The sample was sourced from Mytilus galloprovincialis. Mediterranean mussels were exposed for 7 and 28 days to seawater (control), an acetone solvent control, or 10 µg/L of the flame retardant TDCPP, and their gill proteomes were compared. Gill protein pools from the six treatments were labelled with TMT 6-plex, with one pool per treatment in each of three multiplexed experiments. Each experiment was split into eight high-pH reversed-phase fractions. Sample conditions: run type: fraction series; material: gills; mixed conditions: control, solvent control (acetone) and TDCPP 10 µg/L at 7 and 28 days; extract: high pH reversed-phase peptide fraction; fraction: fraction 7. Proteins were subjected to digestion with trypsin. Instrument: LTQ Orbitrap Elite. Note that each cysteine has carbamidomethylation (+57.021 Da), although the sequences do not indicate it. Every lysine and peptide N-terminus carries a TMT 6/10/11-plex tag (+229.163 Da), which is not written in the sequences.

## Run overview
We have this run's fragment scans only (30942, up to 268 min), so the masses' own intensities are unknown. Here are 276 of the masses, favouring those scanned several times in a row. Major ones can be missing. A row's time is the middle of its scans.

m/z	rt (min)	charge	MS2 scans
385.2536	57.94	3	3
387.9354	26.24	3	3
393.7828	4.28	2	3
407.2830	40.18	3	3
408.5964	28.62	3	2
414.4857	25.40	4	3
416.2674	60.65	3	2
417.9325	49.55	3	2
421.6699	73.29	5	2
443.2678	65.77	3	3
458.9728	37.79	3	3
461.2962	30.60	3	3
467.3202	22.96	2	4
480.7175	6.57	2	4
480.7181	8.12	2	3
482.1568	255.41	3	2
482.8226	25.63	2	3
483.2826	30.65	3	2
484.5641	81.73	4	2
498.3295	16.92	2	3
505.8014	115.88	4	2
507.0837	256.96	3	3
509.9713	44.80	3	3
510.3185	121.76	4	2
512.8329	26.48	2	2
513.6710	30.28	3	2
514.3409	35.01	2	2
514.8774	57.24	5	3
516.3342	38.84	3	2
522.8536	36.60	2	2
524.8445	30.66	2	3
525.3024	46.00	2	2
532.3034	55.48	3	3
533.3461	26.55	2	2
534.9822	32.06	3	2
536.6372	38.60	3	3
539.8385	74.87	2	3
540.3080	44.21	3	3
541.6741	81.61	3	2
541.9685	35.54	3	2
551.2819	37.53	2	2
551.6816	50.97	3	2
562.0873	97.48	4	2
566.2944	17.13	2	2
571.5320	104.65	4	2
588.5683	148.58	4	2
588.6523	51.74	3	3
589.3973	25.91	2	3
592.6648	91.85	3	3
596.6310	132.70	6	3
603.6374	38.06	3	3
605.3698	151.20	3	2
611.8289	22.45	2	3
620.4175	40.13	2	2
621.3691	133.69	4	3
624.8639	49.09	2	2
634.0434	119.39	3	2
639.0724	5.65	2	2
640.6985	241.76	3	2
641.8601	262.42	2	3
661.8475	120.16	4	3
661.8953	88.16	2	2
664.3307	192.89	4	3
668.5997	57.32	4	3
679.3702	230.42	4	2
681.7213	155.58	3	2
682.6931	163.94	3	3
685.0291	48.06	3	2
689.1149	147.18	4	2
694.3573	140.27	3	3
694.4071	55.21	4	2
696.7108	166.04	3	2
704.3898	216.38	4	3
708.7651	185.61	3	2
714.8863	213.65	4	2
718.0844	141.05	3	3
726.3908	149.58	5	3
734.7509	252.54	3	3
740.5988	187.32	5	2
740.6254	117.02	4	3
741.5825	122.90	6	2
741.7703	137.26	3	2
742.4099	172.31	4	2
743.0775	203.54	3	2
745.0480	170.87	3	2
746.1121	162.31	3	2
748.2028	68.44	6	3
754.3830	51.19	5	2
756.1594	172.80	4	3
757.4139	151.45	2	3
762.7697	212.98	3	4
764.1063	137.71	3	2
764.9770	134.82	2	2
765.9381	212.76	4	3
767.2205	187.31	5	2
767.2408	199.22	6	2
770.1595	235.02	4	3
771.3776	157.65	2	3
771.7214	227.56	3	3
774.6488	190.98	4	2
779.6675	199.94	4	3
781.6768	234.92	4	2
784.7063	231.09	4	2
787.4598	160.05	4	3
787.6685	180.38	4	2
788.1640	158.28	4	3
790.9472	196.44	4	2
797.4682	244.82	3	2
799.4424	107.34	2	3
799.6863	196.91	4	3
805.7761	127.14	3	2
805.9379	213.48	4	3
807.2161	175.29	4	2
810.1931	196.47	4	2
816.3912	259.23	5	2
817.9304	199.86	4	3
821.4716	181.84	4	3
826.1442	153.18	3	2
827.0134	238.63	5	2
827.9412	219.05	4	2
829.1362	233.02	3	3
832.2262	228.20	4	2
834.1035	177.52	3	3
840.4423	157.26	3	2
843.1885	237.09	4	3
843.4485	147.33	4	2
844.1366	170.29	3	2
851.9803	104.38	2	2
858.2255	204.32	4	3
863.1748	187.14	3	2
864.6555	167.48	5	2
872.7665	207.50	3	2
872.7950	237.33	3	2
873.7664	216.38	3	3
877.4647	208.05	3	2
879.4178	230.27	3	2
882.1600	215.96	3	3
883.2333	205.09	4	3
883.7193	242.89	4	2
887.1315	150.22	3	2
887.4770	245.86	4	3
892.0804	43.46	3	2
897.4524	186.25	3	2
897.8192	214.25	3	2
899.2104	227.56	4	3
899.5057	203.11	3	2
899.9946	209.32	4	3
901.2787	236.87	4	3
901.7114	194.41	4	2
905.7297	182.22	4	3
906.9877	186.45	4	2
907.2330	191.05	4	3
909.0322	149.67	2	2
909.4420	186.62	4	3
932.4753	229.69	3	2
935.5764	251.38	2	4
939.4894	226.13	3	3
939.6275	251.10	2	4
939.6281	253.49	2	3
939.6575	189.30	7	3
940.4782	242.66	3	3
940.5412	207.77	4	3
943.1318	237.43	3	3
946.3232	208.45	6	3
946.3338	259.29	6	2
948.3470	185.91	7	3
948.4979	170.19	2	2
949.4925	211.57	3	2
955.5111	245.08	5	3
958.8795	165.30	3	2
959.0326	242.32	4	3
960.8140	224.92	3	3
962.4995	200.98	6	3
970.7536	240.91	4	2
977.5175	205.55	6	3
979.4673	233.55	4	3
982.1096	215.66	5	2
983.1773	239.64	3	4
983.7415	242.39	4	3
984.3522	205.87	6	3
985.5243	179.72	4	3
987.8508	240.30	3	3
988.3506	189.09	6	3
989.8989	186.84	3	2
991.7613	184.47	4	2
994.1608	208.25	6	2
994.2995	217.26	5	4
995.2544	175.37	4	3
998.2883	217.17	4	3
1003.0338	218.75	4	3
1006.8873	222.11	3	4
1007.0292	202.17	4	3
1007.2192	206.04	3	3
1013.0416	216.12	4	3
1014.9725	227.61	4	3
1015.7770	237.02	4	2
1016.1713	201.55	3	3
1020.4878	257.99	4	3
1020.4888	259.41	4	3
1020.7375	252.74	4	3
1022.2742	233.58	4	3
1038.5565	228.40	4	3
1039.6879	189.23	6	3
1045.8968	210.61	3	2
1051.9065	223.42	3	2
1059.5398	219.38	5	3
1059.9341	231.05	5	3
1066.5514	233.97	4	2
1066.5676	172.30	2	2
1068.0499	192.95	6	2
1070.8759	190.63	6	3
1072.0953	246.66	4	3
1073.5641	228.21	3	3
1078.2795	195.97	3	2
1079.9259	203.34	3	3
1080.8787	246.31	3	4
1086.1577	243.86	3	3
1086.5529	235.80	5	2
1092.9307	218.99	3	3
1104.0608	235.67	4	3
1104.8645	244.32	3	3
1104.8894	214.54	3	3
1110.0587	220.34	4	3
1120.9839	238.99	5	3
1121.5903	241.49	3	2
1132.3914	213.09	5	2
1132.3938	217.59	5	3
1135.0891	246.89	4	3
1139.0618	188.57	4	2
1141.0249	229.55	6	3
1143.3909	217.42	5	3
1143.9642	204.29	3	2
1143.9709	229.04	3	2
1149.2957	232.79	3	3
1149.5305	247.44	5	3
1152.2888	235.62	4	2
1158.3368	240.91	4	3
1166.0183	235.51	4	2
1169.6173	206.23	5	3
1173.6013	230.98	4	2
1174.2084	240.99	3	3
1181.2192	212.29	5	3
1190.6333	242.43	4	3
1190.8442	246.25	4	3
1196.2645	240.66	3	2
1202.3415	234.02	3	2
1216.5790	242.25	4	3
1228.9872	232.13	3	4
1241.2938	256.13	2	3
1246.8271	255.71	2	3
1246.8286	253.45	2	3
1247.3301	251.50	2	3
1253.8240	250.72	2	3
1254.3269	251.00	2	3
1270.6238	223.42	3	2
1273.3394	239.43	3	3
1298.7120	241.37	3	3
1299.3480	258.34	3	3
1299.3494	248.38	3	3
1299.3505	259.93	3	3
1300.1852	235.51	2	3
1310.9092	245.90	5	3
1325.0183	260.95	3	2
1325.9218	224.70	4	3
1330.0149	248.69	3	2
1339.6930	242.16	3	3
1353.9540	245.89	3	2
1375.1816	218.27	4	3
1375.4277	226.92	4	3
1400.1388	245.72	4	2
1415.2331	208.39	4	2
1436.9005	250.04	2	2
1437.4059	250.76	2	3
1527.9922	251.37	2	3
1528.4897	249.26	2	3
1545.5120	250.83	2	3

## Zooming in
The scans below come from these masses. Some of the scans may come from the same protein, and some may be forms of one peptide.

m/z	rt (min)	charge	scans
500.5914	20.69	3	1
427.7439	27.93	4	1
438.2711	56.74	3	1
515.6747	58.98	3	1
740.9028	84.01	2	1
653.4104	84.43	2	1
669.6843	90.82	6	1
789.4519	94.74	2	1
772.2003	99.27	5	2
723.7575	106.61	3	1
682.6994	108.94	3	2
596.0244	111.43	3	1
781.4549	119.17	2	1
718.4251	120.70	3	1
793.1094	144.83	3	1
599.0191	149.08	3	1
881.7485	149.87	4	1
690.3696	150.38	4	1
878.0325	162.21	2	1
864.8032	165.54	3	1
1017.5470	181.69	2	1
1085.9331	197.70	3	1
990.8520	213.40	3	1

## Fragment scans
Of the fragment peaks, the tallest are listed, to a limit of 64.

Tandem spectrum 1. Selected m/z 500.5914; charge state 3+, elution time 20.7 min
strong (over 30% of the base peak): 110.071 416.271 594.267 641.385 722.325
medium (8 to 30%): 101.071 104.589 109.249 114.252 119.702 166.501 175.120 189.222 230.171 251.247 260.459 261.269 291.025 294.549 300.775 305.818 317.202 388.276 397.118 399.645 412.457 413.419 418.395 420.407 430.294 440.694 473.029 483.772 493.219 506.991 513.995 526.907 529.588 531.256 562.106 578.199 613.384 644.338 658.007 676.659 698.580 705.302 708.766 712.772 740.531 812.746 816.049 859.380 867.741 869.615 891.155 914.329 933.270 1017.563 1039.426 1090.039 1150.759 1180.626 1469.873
Fragment matches:
175.120  y1
493.219  y4
594.267  y5
722.325  y6
859.380  y7
317.202  b1
416.271  b2
641.385  b4
705.302  y6-NH3
388.276  a2
613.384  a4
101.071  Q immonium
110.071  H immonium
230.171  intact tag
Proposed peptide: SVPQHQTCASR
Match confidence: 99%
Also possible: nothing close
Source protein: Furin (MGAL_10B043759, A0A8B6CKR5)

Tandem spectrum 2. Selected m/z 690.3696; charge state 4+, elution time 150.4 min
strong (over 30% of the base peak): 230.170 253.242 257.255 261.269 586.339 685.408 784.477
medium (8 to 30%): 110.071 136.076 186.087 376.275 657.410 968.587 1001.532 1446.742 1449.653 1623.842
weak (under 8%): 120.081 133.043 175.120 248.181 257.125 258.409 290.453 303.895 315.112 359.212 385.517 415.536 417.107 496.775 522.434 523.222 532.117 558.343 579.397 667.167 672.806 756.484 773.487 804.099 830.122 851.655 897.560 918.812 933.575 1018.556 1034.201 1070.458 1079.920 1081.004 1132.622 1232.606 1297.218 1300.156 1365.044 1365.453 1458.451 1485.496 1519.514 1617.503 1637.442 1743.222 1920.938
Fragment matches:
376.275  y1
1018.556  y6
359.212  b1
586.339  b4
685.408  b5
784.477  b6
897.560  b7
1001.532  y6-NH3
558.343  a4
657.410  a5
756.484  a6
257.125  internal ANA
315.112  internal CGP
133.043  C(cam) immonium
230.170  intact tag
Proposed peptide: EIGGVVLANACGPCIGQWDRK
Match confidence: 90%
Also possible: nothing close
Source protein: Aconitate hydratase, mitochondrial (MGAL_10B008954, A0A8B6CGZ3)

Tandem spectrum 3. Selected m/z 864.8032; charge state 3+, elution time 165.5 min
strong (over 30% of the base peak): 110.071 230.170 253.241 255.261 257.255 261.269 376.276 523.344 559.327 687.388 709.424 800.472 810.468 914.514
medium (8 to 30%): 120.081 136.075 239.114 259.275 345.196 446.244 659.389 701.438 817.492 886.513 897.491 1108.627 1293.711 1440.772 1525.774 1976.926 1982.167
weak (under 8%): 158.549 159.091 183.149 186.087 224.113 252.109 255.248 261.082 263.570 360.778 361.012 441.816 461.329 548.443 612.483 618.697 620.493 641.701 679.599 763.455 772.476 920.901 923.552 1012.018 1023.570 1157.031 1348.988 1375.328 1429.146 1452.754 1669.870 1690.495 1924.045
Fragment matches:
376.276  y1
523.344  y2
709.424  y3
810.468  y4
923.552  y5
1108.627  y7
1293.711  y9
1440.772  y10
345.196  b1
446.244  b2
559.327  b3
687.388  b4
800.472  b5
914.514  b6
897.491  b6-NH3
659.389  a4
772.476  a5
886.513  a6
186.087  internal NA
224.113  internal NH-CO
239.114  internal HT
252.109  internal NH
110.071  H immonium
120.081  F immonium
159.091  W immonium
230.170  intact tag
Proposed peptide: DTIQLNHTFNAGQITWFK
Match confidence: 99%
Also possible: nothing close
Source protein: Aconitate hydratase, mitochondrial (MGAL_10B008954, A0A8B6CGZ3)

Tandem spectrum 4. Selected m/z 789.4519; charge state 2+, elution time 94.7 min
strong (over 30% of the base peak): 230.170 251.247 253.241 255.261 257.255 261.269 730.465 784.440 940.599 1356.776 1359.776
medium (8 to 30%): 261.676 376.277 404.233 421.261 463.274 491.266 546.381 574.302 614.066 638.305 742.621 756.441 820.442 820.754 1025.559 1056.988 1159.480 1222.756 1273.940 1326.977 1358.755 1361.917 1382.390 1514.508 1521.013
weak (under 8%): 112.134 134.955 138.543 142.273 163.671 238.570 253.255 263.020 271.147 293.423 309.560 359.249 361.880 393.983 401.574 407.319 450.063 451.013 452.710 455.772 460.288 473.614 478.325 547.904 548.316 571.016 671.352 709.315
Fragment matches:
376.277  y1
546.381  y3
730.465  y5
940.599  y7
404.233  b2
491.266  b3
638.305  b4
359.249  y1-NH3
574.302  b4-CH4SO
671.352  b5-CH4SO
784.440  b6-CH4SO
463.274  a3
230.170  intact tag
Proposed peptide: SSSM(ox)PLPSGLK
Match confidence: 99%
Also possible: nothing close
Source protein: RRM domain-containing protein (MGAL_10B088761, A0A8B6H7K9)

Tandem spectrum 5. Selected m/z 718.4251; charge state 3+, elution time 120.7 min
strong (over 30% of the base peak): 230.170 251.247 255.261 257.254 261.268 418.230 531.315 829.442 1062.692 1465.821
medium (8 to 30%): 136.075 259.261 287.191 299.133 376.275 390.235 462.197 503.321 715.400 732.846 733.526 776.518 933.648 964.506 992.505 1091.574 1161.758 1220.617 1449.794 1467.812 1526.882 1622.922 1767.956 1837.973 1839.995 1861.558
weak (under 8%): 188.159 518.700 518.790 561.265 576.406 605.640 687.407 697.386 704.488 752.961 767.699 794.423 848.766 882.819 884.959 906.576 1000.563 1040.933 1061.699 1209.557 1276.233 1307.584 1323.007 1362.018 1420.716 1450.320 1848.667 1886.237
Fragment matches:
376.275  y1
733.526  y2
933.648  y4
1062.692  y5
1161.758  y6
287.191  b1
418.230  b2
531.315  b3
715.400  b5
829.442  b6
992.505  b7
1091.574  b8
1220.617  b9
697.386  b5-H2O
390.235  a2
503.321  a3
687.407  a5
964.506  a7
299.133  internal PSN
462.197  internal PSNY
561.265  internal PSNYV
136.075  Y immonium
230.170  intact tag
Proposed peptide: GMLPSNYVETVKK
Match confidence: 99%
Also possible: nothing close
Source protein: Uncharacterized protein (MGAL_10B004626, A0A8B6GXC9)

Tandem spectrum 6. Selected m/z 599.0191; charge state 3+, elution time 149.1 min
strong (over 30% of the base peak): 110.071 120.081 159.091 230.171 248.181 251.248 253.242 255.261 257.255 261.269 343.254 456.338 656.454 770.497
Fragment matches:
343.254  b1
456.338  b2
656.454  b4
770.497  b5
230.171  intact tag
Proposed peptide: IIISNIPYEM(ox)K
Match confidence: 90%
Also possible: nothing close
Source protein: RRM domain-containing protein (MGAL_10B088761, A0A8B6H7K9)

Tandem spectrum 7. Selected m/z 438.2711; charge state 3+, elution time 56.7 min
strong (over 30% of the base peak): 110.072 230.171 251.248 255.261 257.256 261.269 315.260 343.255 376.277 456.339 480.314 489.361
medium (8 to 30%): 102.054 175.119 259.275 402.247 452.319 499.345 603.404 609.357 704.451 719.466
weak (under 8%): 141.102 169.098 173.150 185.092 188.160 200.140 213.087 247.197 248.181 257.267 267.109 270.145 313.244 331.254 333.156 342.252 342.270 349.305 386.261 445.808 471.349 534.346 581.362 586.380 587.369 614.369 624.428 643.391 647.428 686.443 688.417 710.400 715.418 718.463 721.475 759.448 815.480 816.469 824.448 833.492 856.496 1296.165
Fragment matches:
376.277  y1
489.361  y2
603.404  y3
704.451  y4
833.492  y5
343.255  b1
480.314  b2
609.357  b3
710.400  b4
824.448  b5
471.349  y2-H2O
586.380  y3-NH3
686.443  y4-H2O
815.480  y5-H2O
816.469  y5-NH3
315.260  a1
452.319  a2
581.362  a3
267.109  internal HE
102.054  E immonium
110.072  H immonium
230.171  intact tag
Proposed peptide: IHETNLK
Match confidence: 98%
Also possible: nothing close
Source protein: Aconitate hydratase, mitochondrial (MGAL_10B008954, A0A8B6CGZ3)

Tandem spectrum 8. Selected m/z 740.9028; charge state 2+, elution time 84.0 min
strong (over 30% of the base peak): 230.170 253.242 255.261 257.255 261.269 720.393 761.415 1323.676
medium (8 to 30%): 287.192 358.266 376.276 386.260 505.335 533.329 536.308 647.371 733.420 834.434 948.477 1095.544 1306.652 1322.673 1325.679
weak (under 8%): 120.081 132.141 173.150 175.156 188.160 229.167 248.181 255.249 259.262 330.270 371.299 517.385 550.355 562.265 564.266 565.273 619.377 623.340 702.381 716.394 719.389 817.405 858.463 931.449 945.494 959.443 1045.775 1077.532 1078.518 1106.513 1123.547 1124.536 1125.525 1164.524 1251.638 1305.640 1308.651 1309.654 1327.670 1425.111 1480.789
Fragment matches:
376.276  y1
536.308  y2
623.340  y3
720.393  y4
834.434  y5
948.477  y6
1095.544  y7
287.192  b1
386.260  b2
533.329  b3
647.371  b4
761.415  b5
858.463  b6
945.494  b7
702.381  y4-H2O
817.405  y5-NH3
931.449  y6-NH3
1077.532  y7-H2O
1078.518  y7-NH3
358.266  a2
505.335  a3
619.377  a4
733.420  a5
1480.789  precursor
120.081  F immonium
230.170  intact tag
Proposed peptide: GVFNNPSCK
Match confidence: 99%
Also possible: nothing close
Source protein: Cathepsin L (MGAL_10B040141, A0A8B6E8W0)

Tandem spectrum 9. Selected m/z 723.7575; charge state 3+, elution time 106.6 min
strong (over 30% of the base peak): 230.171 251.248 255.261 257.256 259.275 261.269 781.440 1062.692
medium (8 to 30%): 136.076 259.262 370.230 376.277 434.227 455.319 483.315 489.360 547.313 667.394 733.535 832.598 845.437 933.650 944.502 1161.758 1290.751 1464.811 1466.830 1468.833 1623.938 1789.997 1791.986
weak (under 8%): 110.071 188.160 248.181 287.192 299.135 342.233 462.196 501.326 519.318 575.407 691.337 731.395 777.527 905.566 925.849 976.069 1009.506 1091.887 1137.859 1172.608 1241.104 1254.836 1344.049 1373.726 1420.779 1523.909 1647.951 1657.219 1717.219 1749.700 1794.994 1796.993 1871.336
Compared with scan 5, this peptide measures about 16.00 Da heavier. Recurring here: scan 5's b1, y1, y2, y4, y5 and y6. Shifted by that mass: that scan's b2 to 434.227, b3 to 547.313, b5 to 731.395, b6 to 845.437.
Fragment matches:
376.277  y1
733.535  y2
832.598  y3
933.650  y4
1062.692  y5
1161.758  y6
287.192  b1
434.227  b2
547.313  b3
731.395  b5
845.437  b6
370.230  b2-CH4SO
483.315  b3-CH4SO
667.394  b5-CH4SO
781.440  b6-CH4SO
944.502  b7-CH4SO
1172.608  b9-CH4SO
519.318  a3
136.076  Y immonium
230.171  intact tag
Proposed peptide: GM(ox)LPSNYVETVKK
Match confidence: 99%
Also possible: nothing close
Source protein: Uncharacterized protein (MGAL_10B004626, A0A8B6GXC9)

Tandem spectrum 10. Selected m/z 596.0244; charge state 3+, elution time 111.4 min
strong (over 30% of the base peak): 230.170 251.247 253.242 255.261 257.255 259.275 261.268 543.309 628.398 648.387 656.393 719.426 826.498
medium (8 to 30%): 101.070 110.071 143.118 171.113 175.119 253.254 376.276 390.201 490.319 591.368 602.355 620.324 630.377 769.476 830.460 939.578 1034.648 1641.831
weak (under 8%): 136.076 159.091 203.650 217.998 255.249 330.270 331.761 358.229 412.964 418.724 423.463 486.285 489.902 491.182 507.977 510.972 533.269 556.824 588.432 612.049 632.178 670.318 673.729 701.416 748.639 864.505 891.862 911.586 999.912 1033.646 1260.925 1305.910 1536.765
Fragment matches:
376.276  y1
490.319  y2
591.368  y3
648.387  y4
719.426  y5
358.229  b2
486.285  b3
543.309  b4
656.393  b5
769.476  b6
826.498  b7
939.578  b8
630.377  y4-H2O
701.416  y5-H2O
830.460  y6-NH3
628.398  a5
911.586  a8
101.070  Q immonium
230.170  intact tag
Proposed peptide: AGQGIIGLQAGTNK
Match confidence: 99%
Also possible: nothing close
Source protein: Uncharacterized protein (MGAL_10B046618, A0A8B6EAN8)

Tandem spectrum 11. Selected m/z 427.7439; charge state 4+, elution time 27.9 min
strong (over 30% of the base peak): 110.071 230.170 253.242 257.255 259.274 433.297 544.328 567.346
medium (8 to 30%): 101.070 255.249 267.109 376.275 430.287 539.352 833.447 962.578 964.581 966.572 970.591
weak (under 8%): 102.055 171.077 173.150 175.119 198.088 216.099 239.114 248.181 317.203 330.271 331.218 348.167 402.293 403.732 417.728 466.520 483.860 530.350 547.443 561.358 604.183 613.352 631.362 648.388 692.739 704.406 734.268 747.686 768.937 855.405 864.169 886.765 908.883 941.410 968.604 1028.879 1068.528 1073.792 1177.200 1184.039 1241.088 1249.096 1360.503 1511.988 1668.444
Fragment matches: none
Proposed peptide: not identified

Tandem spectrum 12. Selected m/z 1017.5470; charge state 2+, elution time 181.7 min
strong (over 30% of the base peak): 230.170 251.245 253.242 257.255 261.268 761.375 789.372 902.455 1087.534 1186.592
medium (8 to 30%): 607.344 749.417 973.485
Fragment matches:
607.344  y3
749.417  y5
789.372  b5
902.455  b6
973.485  b7
1087.534  b8
761.375  a5
230.170  intact tag
Proposed peptide: DGNSWIANVVAAACK
Match confidence: 99%
Also possible: nothing close
Source protein: Uncharacterized protein (MGAL_10B001637, A0A8B6CB58)

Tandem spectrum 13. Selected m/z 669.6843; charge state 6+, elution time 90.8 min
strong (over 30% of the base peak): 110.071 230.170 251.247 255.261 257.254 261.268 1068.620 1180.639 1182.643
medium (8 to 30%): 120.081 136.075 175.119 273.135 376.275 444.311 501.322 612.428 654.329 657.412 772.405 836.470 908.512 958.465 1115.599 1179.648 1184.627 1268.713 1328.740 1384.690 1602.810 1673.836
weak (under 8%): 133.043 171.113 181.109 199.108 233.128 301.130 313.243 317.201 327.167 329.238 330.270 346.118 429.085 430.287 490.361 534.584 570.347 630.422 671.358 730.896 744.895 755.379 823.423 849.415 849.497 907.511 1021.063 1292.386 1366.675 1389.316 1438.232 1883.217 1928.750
Fragment matches:
175.119  y1
671.358  y5
772.405  y6
958.465  y8
1068.620  b5
1328.740  b7
744.895  b8 2+
1602.810  b9
1673.836  b10
654.329  y5-NH3
755.379  y6-NH3
1366.675  y12-NH3
327.167  internal PTQ
346.118  internal CNA
657.412  internal PTTK
110.071  H immonium
120.081  F immonium
133.043  C(cam) immonium
136.075  Y immonium
230.170  intact tag
Proposed peptide: GYNKFPYCNAHYPTTKPTQVADTPENRR
Match confidence: 90%
Also possible: nothing close
Source protein: Uncharacterized protein (MGAL_10B004626, A0A8B6GXC9)

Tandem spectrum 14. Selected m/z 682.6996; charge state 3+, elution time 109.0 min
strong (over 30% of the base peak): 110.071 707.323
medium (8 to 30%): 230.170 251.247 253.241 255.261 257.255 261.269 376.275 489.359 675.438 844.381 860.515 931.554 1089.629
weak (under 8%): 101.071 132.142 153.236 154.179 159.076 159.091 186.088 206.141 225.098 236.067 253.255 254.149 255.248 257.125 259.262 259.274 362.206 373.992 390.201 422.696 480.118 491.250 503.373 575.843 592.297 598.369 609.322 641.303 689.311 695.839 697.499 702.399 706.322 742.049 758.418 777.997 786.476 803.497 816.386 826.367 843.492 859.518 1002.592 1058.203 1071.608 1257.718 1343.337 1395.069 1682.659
Fragment matches:
376.275  y1
489.359  y2
675.438  y3
803.497  y4
860.515  y5
931.554  y6
1002.592  y7
1089.629  y8
390.201  b1
491.250  b2
592.297  b3
707.323  b4
844.381  b5
422.696  b5 2+
786.476  y4-NH3
843.492  y5-NH3
1071.608  y8-H2O
689.311  b4-H2O
826.367  b5-H2O
362.206  a1
816.386  a5
159.076  internal SA
186.088  internal GQ
257.125  internal AGQ
101.071  Q immonium
110.071  H immonium
159.091  W immonium
230.170  intact tag
Proposed peptide: CTTDHISAAGQWLK
Match confidence: 99%
Also possible: nothing close
Source protein: Aconitate hydratase, mitochondrial (MGAL_10B008954, A0A8B6CGZ3)

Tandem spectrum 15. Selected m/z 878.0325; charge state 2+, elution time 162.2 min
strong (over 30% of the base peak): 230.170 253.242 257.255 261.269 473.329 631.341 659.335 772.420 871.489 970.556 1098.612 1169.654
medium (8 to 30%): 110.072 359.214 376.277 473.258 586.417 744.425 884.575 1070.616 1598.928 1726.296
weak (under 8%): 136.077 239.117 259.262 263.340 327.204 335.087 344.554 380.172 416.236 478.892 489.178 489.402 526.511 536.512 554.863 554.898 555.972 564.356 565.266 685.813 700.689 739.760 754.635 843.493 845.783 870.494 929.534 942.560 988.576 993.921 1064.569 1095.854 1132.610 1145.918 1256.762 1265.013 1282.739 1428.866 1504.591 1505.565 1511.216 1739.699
Fragment matches:
376.277  y1
473.329  y2
586.417  y3
884.575  y6
359.214  b1
416.236  b2
473.258  b3
659.335  b4
772.420  b5
871.489  b6
970.556  b7
1098.612  b8
1169.654  b9
1282.739  b10
631.341  a4
744.425  a5
843.493  a6
942.560  a7
1070.616  a8
327.204  internal VVQ
230.170  intact tag
Proposed peptide: EGGWIVVQAIPK
Match confidence: 99%
Also possible: nothing close
Source protein: Galectin domain-containing protein (MGAL_10B059575, A0A8B6H8S0)

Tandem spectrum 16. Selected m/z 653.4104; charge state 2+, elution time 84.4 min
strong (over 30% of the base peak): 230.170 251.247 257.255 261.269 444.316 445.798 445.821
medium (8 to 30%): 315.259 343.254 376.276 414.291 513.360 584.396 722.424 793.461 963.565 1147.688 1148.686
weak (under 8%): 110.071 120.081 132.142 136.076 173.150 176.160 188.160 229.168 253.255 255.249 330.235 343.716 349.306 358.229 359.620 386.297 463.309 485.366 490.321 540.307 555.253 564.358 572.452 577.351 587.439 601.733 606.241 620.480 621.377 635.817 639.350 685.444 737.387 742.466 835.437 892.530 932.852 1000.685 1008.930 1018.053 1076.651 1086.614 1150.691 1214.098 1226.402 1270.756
Fragment matches:
376.276  y1
463.309  y2
564.358  y3
621.377  y4
722.424  y5
793.461  y6
892.530  y7
963.565  y8
343.254  b1
414.291  b2
513.360  b3
584.396  b4
685.444  b5
742.466  b6
315.259  a1
386.297  a2
485.366  a3
230.170  intact tag
Proposed peptide: LAVATGTSK
Match confidence: 99%
Also possible: nothing close
Source protein: WD repeat-containing protein WRAP73 (MGAL_10B092009, A0A8B6BUD8)

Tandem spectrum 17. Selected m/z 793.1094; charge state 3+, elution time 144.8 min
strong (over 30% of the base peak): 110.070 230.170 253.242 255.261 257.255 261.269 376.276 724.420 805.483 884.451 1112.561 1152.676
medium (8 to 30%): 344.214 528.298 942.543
Fragment matches:
376.276  y1
805.483  y5
942.543  y6
1152.676  y8
344.214  b1
528.298  b3
724.420  b5
884.451  b6
1112.561  b8
110.070  H immonium
230.170  intact tag
Proposed peptide: NPSPVCVEIPLHGMQIK
Match confidence: 99%
Also possible: nothing close
Source protein: DUF4773 domain-containing protein (MGAL_10B088276, A0A8B6BMP2)

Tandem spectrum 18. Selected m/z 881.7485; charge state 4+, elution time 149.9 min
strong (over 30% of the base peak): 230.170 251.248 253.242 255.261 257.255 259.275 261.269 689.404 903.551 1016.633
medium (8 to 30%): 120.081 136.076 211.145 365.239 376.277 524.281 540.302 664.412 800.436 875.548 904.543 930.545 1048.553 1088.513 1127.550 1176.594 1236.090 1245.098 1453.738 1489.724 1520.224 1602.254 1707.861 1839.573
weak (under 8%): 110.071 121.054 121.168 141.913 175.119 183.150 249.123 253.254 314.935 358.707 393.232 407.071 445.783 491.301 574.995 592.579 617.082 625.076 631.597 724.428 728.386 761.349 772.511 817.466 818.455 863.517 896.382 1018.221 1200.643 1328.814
Fragment matches:
376.277  y1
491.301  y2
689.404  y4
817.466  y5
930.545  y6
772.511  b3
903.551  b4
1016.633  b5
664.412  b8 2+
800.436  y5-NH3
120.081  F immonium
136.076  Y immonium
230.170  intact tag
Proposed peptide: KQGMLPLTFANPSDYDKIQPTDK
Match confidence: 90%
Also possible: nothing close
Source protein: Aconitate hydratase, mitochondrial (MGAL_10B008954, A0A8B6CGZ3)

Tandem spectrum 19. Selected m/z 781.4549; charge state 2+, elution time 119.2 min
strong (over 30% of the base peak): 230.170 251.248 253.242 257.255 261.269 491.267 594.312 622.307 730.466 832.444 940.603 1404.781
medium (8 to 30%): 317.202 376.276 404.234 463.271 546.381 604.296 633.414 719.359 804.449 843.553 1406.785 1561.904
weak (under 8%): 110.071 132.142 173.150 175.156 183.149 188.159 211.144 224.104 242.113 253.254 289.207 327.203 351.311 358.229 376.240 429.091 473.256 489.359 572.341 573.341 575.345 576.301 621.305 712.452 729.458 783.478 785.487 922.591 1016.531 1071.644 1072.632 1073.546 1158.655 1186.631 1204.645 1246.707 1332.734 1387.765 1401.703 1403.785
Against scan 4, this peptide measures about 15.99 Da lighter. Shared peaks include that scan's b2, b3, y1, y3, y5 and y7. Shifted by that mass: scan 4's b4 to 622.307.
Fragment matches:
376.276  y1
489.359  y2
546.381  y3
633.414  y4
730.466  y5
843.553  y6
940.603  y7
1071.644  y8
317.202  b1
404.234  b2
491.267  b3
622.307  b4
719.359  b5
832.444  b6
1016.531  b8
1073.546  b9
1186.631  b10
712.452  y5-H2O
922.591  y7-H2O
473.256  b3-H2O
604.296  b4-H2O
289.207  a1
376.240  a2
463.271  a3
594.312  a4
804.449  a6
1561.904  precursor
183.149  internal PL-CO
211.144  internal PL
224.104  internal PSG-H2O
242.113  internal PSG
230.170  intact tag
Proposed peptide: SSSMPLPSGLK
Match confidence: 99%
Also possible: nothing close
Source protein: RRM domain-containing protein (MGAL_10B088761, A0A8B6H7K9)

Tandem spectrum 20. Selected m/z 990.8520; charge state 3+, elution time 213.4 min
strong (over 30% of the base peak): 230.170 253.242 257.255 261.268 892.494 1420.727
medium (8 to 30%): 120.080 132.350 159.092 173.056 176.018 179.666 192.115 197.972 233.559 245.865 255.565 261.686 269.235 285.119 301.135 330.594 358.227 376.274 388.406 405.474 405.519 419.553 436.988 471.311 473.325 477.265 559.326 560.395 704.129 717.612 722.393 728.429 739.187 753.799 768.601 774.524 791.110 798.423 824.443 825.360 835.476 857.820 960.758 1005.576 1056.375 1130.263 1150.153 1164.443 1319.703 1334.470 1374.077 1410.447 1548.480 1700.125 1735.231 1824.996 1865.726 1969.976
Fragment matches:
376.274  y1
473.325  y2
559.326  b3
722.393  b4
835.476  b5
892.494  b6
1005.576  b7
1319.703  b9
120.080  F immonium
159.092  W immonium
230.170  intact tag
Proposed peptide: SIEYLGLWQCGIGNTSIFDNPK
Match confidence: 90%
Also possible: nothing close
Source protein: Uncharacterized protein (MGAL_10B023826, A0A8B6HNK7)
Likely interfering peptide: AGLWAFSEITDAIK [z=2] - b2 358.227, b3 471.311, y3 560.395, b5 728.429, b11 1420.727

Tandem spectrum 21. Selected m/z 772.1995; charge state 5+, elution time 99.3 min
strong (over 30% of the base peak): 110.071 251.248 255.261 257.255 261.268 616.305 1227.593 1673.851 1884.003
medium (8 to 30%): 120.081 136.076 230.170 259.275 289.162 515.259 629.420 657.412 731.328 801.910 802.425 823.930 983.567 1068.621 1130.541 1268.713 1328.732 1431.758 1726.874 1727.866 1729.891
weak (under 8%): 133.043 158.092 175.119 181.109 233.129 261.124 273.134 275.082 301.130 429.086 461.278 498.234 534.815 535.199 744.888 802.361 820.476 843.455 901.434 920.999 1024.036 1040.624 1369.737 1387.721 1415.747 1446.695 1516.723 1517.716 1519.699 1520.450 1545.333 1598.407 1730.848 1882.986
Compared with scan 13, the neutral mass is about 156.10 Da lighter. The peaks in common include scan 13's b5, b7, b8 2+, b10 and y1. Moved by the same mass: scan 13's y5 to 515.259 (y4 here), y6 to 616.305 (y5 here), y8 to 802.361 (y7 here).
Fragment matches:
175.119  y1
289.162  y2
515.259  y4
616.305  y5
731.328  y6
802.361  y7
901.434  y8
1130.541  y10
1227.593  y11
843.455  y13 2+
1884.003  y15
1024.036  y16 2+
461.278  b4 2+
1068.621  b5
534.815  b5 2+
1328.732  b7
744.888  b8 2+
801.910  b9 2+
1673.851  b10
158.092  y1-NH3
498.234  y4-NH3
1040.624  a5
233.129  internal PY-CO
261.124  internal PY
273.134  internal HY-CO
275.082  internal CN
301.130  internal HY
535.199  internal PYCN
657.412  internal PTTK
110.071  H immonium
120.081  F immonium
133.043  C(cam) immonium
136.076  Y immonium
230.170  intact tag
Proposed peptide: GYNKFPYCNAHYPTTKPTQVADTPENR
Match confidence: 99%
Also possible: nothing close
Source protein: Uncharacterized protein (MGAL_10B004626, A0A8B6GXC9)

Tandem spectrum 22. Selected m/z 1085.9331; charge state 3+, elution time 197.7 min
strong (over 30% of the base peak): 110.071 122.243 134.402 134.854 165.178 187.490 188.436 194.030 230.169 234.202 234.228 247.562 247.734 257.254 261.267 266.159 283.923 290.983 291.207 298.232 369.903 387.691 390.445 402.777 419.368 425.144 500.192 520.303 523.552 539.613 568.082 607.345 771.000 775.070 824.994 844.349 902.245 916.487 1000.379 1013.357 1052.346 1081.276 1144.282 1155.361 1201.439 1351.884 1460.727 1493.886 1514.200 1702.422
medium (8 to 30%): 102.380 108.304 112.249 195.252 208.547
Fragment matches: none
Proposed peptide: no reliable match

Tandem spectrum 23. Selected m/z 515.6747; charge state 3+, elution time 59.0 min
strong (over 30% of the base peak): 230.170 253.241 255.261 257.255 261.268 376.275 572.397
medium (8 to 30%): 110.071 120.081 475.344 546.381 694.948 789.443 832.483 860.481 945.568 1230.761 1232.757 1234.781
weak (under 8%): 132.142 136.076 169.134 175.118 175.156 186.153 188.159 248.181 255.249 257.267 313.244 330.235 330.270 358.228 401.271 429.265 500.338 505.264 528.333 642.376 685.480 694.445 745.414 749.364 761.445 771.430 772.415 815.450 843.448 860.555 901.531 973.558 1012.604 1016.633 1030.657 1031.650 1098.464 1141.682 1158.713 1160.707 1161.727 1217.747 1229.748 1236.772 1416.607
Fragment matches:
376.275  y1
546.381  y3
358.228  b1
429.265  b2
528.333  b3
642.376  b4
330.235  a1
401.271  a2
500.338  a3
230.170  intact tag
Proposed peptide: QAVNKGIK
Match confidence: 80%
Also possible: another sequence or form - 20%
Source protein: Aconitate hydratase, mitochondrial (MGAL_10B008954, A0A8B6CGZ3), if the peptide is right

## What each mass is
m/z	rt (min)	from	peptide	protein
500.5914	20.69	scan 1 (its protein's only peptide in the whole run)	SVPQHQTCASR	Furin (A0A8B6CKR5) (rests on one peptide)
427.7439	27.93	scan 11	no label	-
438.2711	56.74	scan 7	IHETNLK	Aconitate hydratase, mitochondrial (A0A8B6CGZ3)
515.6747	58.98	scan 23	QAVNKGIK (uncertain)	Aconitate hydratase, mitochondrial (A0A8B6CGZ3), if the peptide is right
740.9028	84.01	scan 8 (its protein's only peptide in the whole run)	GVFNNPSCK	Cathepsin L (A0A8B6E8W0) (rests on one peptide)
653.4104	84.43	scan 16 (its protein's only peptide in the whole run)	LAVATGTSK	WD repeat-containing protein WRAP73 (A0A8B6BUD8) (rests on one peptide)
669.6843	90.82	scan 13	GYNKFPYCNAHYPTTKPTQVADTPENRR	Uncharacterized protein (A0A8B6GXC9)
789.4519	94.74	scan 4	SSSM(ox)PLPSGLK	RRM domain-containing protein (A0A8B6H7K9)
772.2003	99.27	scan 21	GYNKFPYCNAHYPTTKPTQVADTPENR	Uncharacterized protein (A0A8B6GXC9)
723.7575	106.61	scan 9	GM(ox)LPSNYVETVKK	Uncharacterized protein (A0A8B6GXC9)
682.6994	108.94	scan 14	CTTDHISAAGQWLK	Aconitate hydratase, mitochondrial (A0A8B6CGZ3)
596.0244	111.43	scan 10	AGQGIIGLQAGTNK	Uncharacterized protein (A0A8B6EAN8)
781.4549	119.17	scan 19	SSSMPLPSGLK	RRM domain-containing protein (A0A8B6H7K9)
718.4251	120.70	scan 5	GMLPSNYVETVKK	Uncharacterized protein (A0A8B6GXC9)
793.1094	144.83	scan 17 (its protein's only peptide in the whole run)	NPSPVCVEIPLHGMQIK	DUF4773 domain-containing protein (A0A8B6BMP2) (rests on one peptide)
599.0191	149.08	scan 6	IIISNIPYEM(ox)K	RRM domain-containing protein (A0A8B6H7K9)
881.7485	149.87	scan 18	KQGMLPLTFANPSDYDKIQPTDK	Aconitate hydratase, mitochondrial (A0A8B6CGZ3)
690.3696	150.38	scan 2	EIGGVVLANACGPCIGQWDRK	Aconitate hydratase, mitochondrial (A0A8B6CGZ3)
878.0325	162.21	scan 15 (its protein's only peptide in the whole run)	EGGWIVVQAIPK	Galectin domain-containing protein (A0A8B6H8S0) (rests on one peptide)
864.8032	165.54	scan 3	DTIQLNHTFNAGQITWFK	Aconitate hydratase, mitochondrial (A0A8B6CGZ3)
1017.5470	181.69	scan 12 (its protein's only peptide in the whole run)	DGNSWIANVVAAACK	Uncharacterized protein (A0A8B6CB58) (rests on one peptide)
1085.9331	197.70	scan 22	no label	-
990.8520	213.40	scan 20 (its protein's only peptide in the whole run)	SIEYLGLWQCGIGNTSIFDNPK	Uncharacterized protein (A0A8B6HNK7) (rests on one peptide)

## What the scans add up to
- Scans 2, 3, 7, 14 and 18: 5 peptides of Aconitate hydratase, mitochondrial (MGAL_10B008954, A0A8B6CGZ3). These scans cover residues 440-460, 594-607, 696-725 and 752-769 of its 782 residues. Scan 23 may belong here too.
- Scans 4, 6 and 19: 2 peptides of RRM domain-containing protein (MGAL_10B088761, A0A8B6H7K9). These scans cover residues 73-83 and 282-292 of its 624 residues.
- Scans 5, 9, 13 and 21: 3 peptides of Uncharacterized protein (MGAL_10B004626, A0A8B6GXC9). These scans cover residues 46-73 and 467-479 of its 479 residues.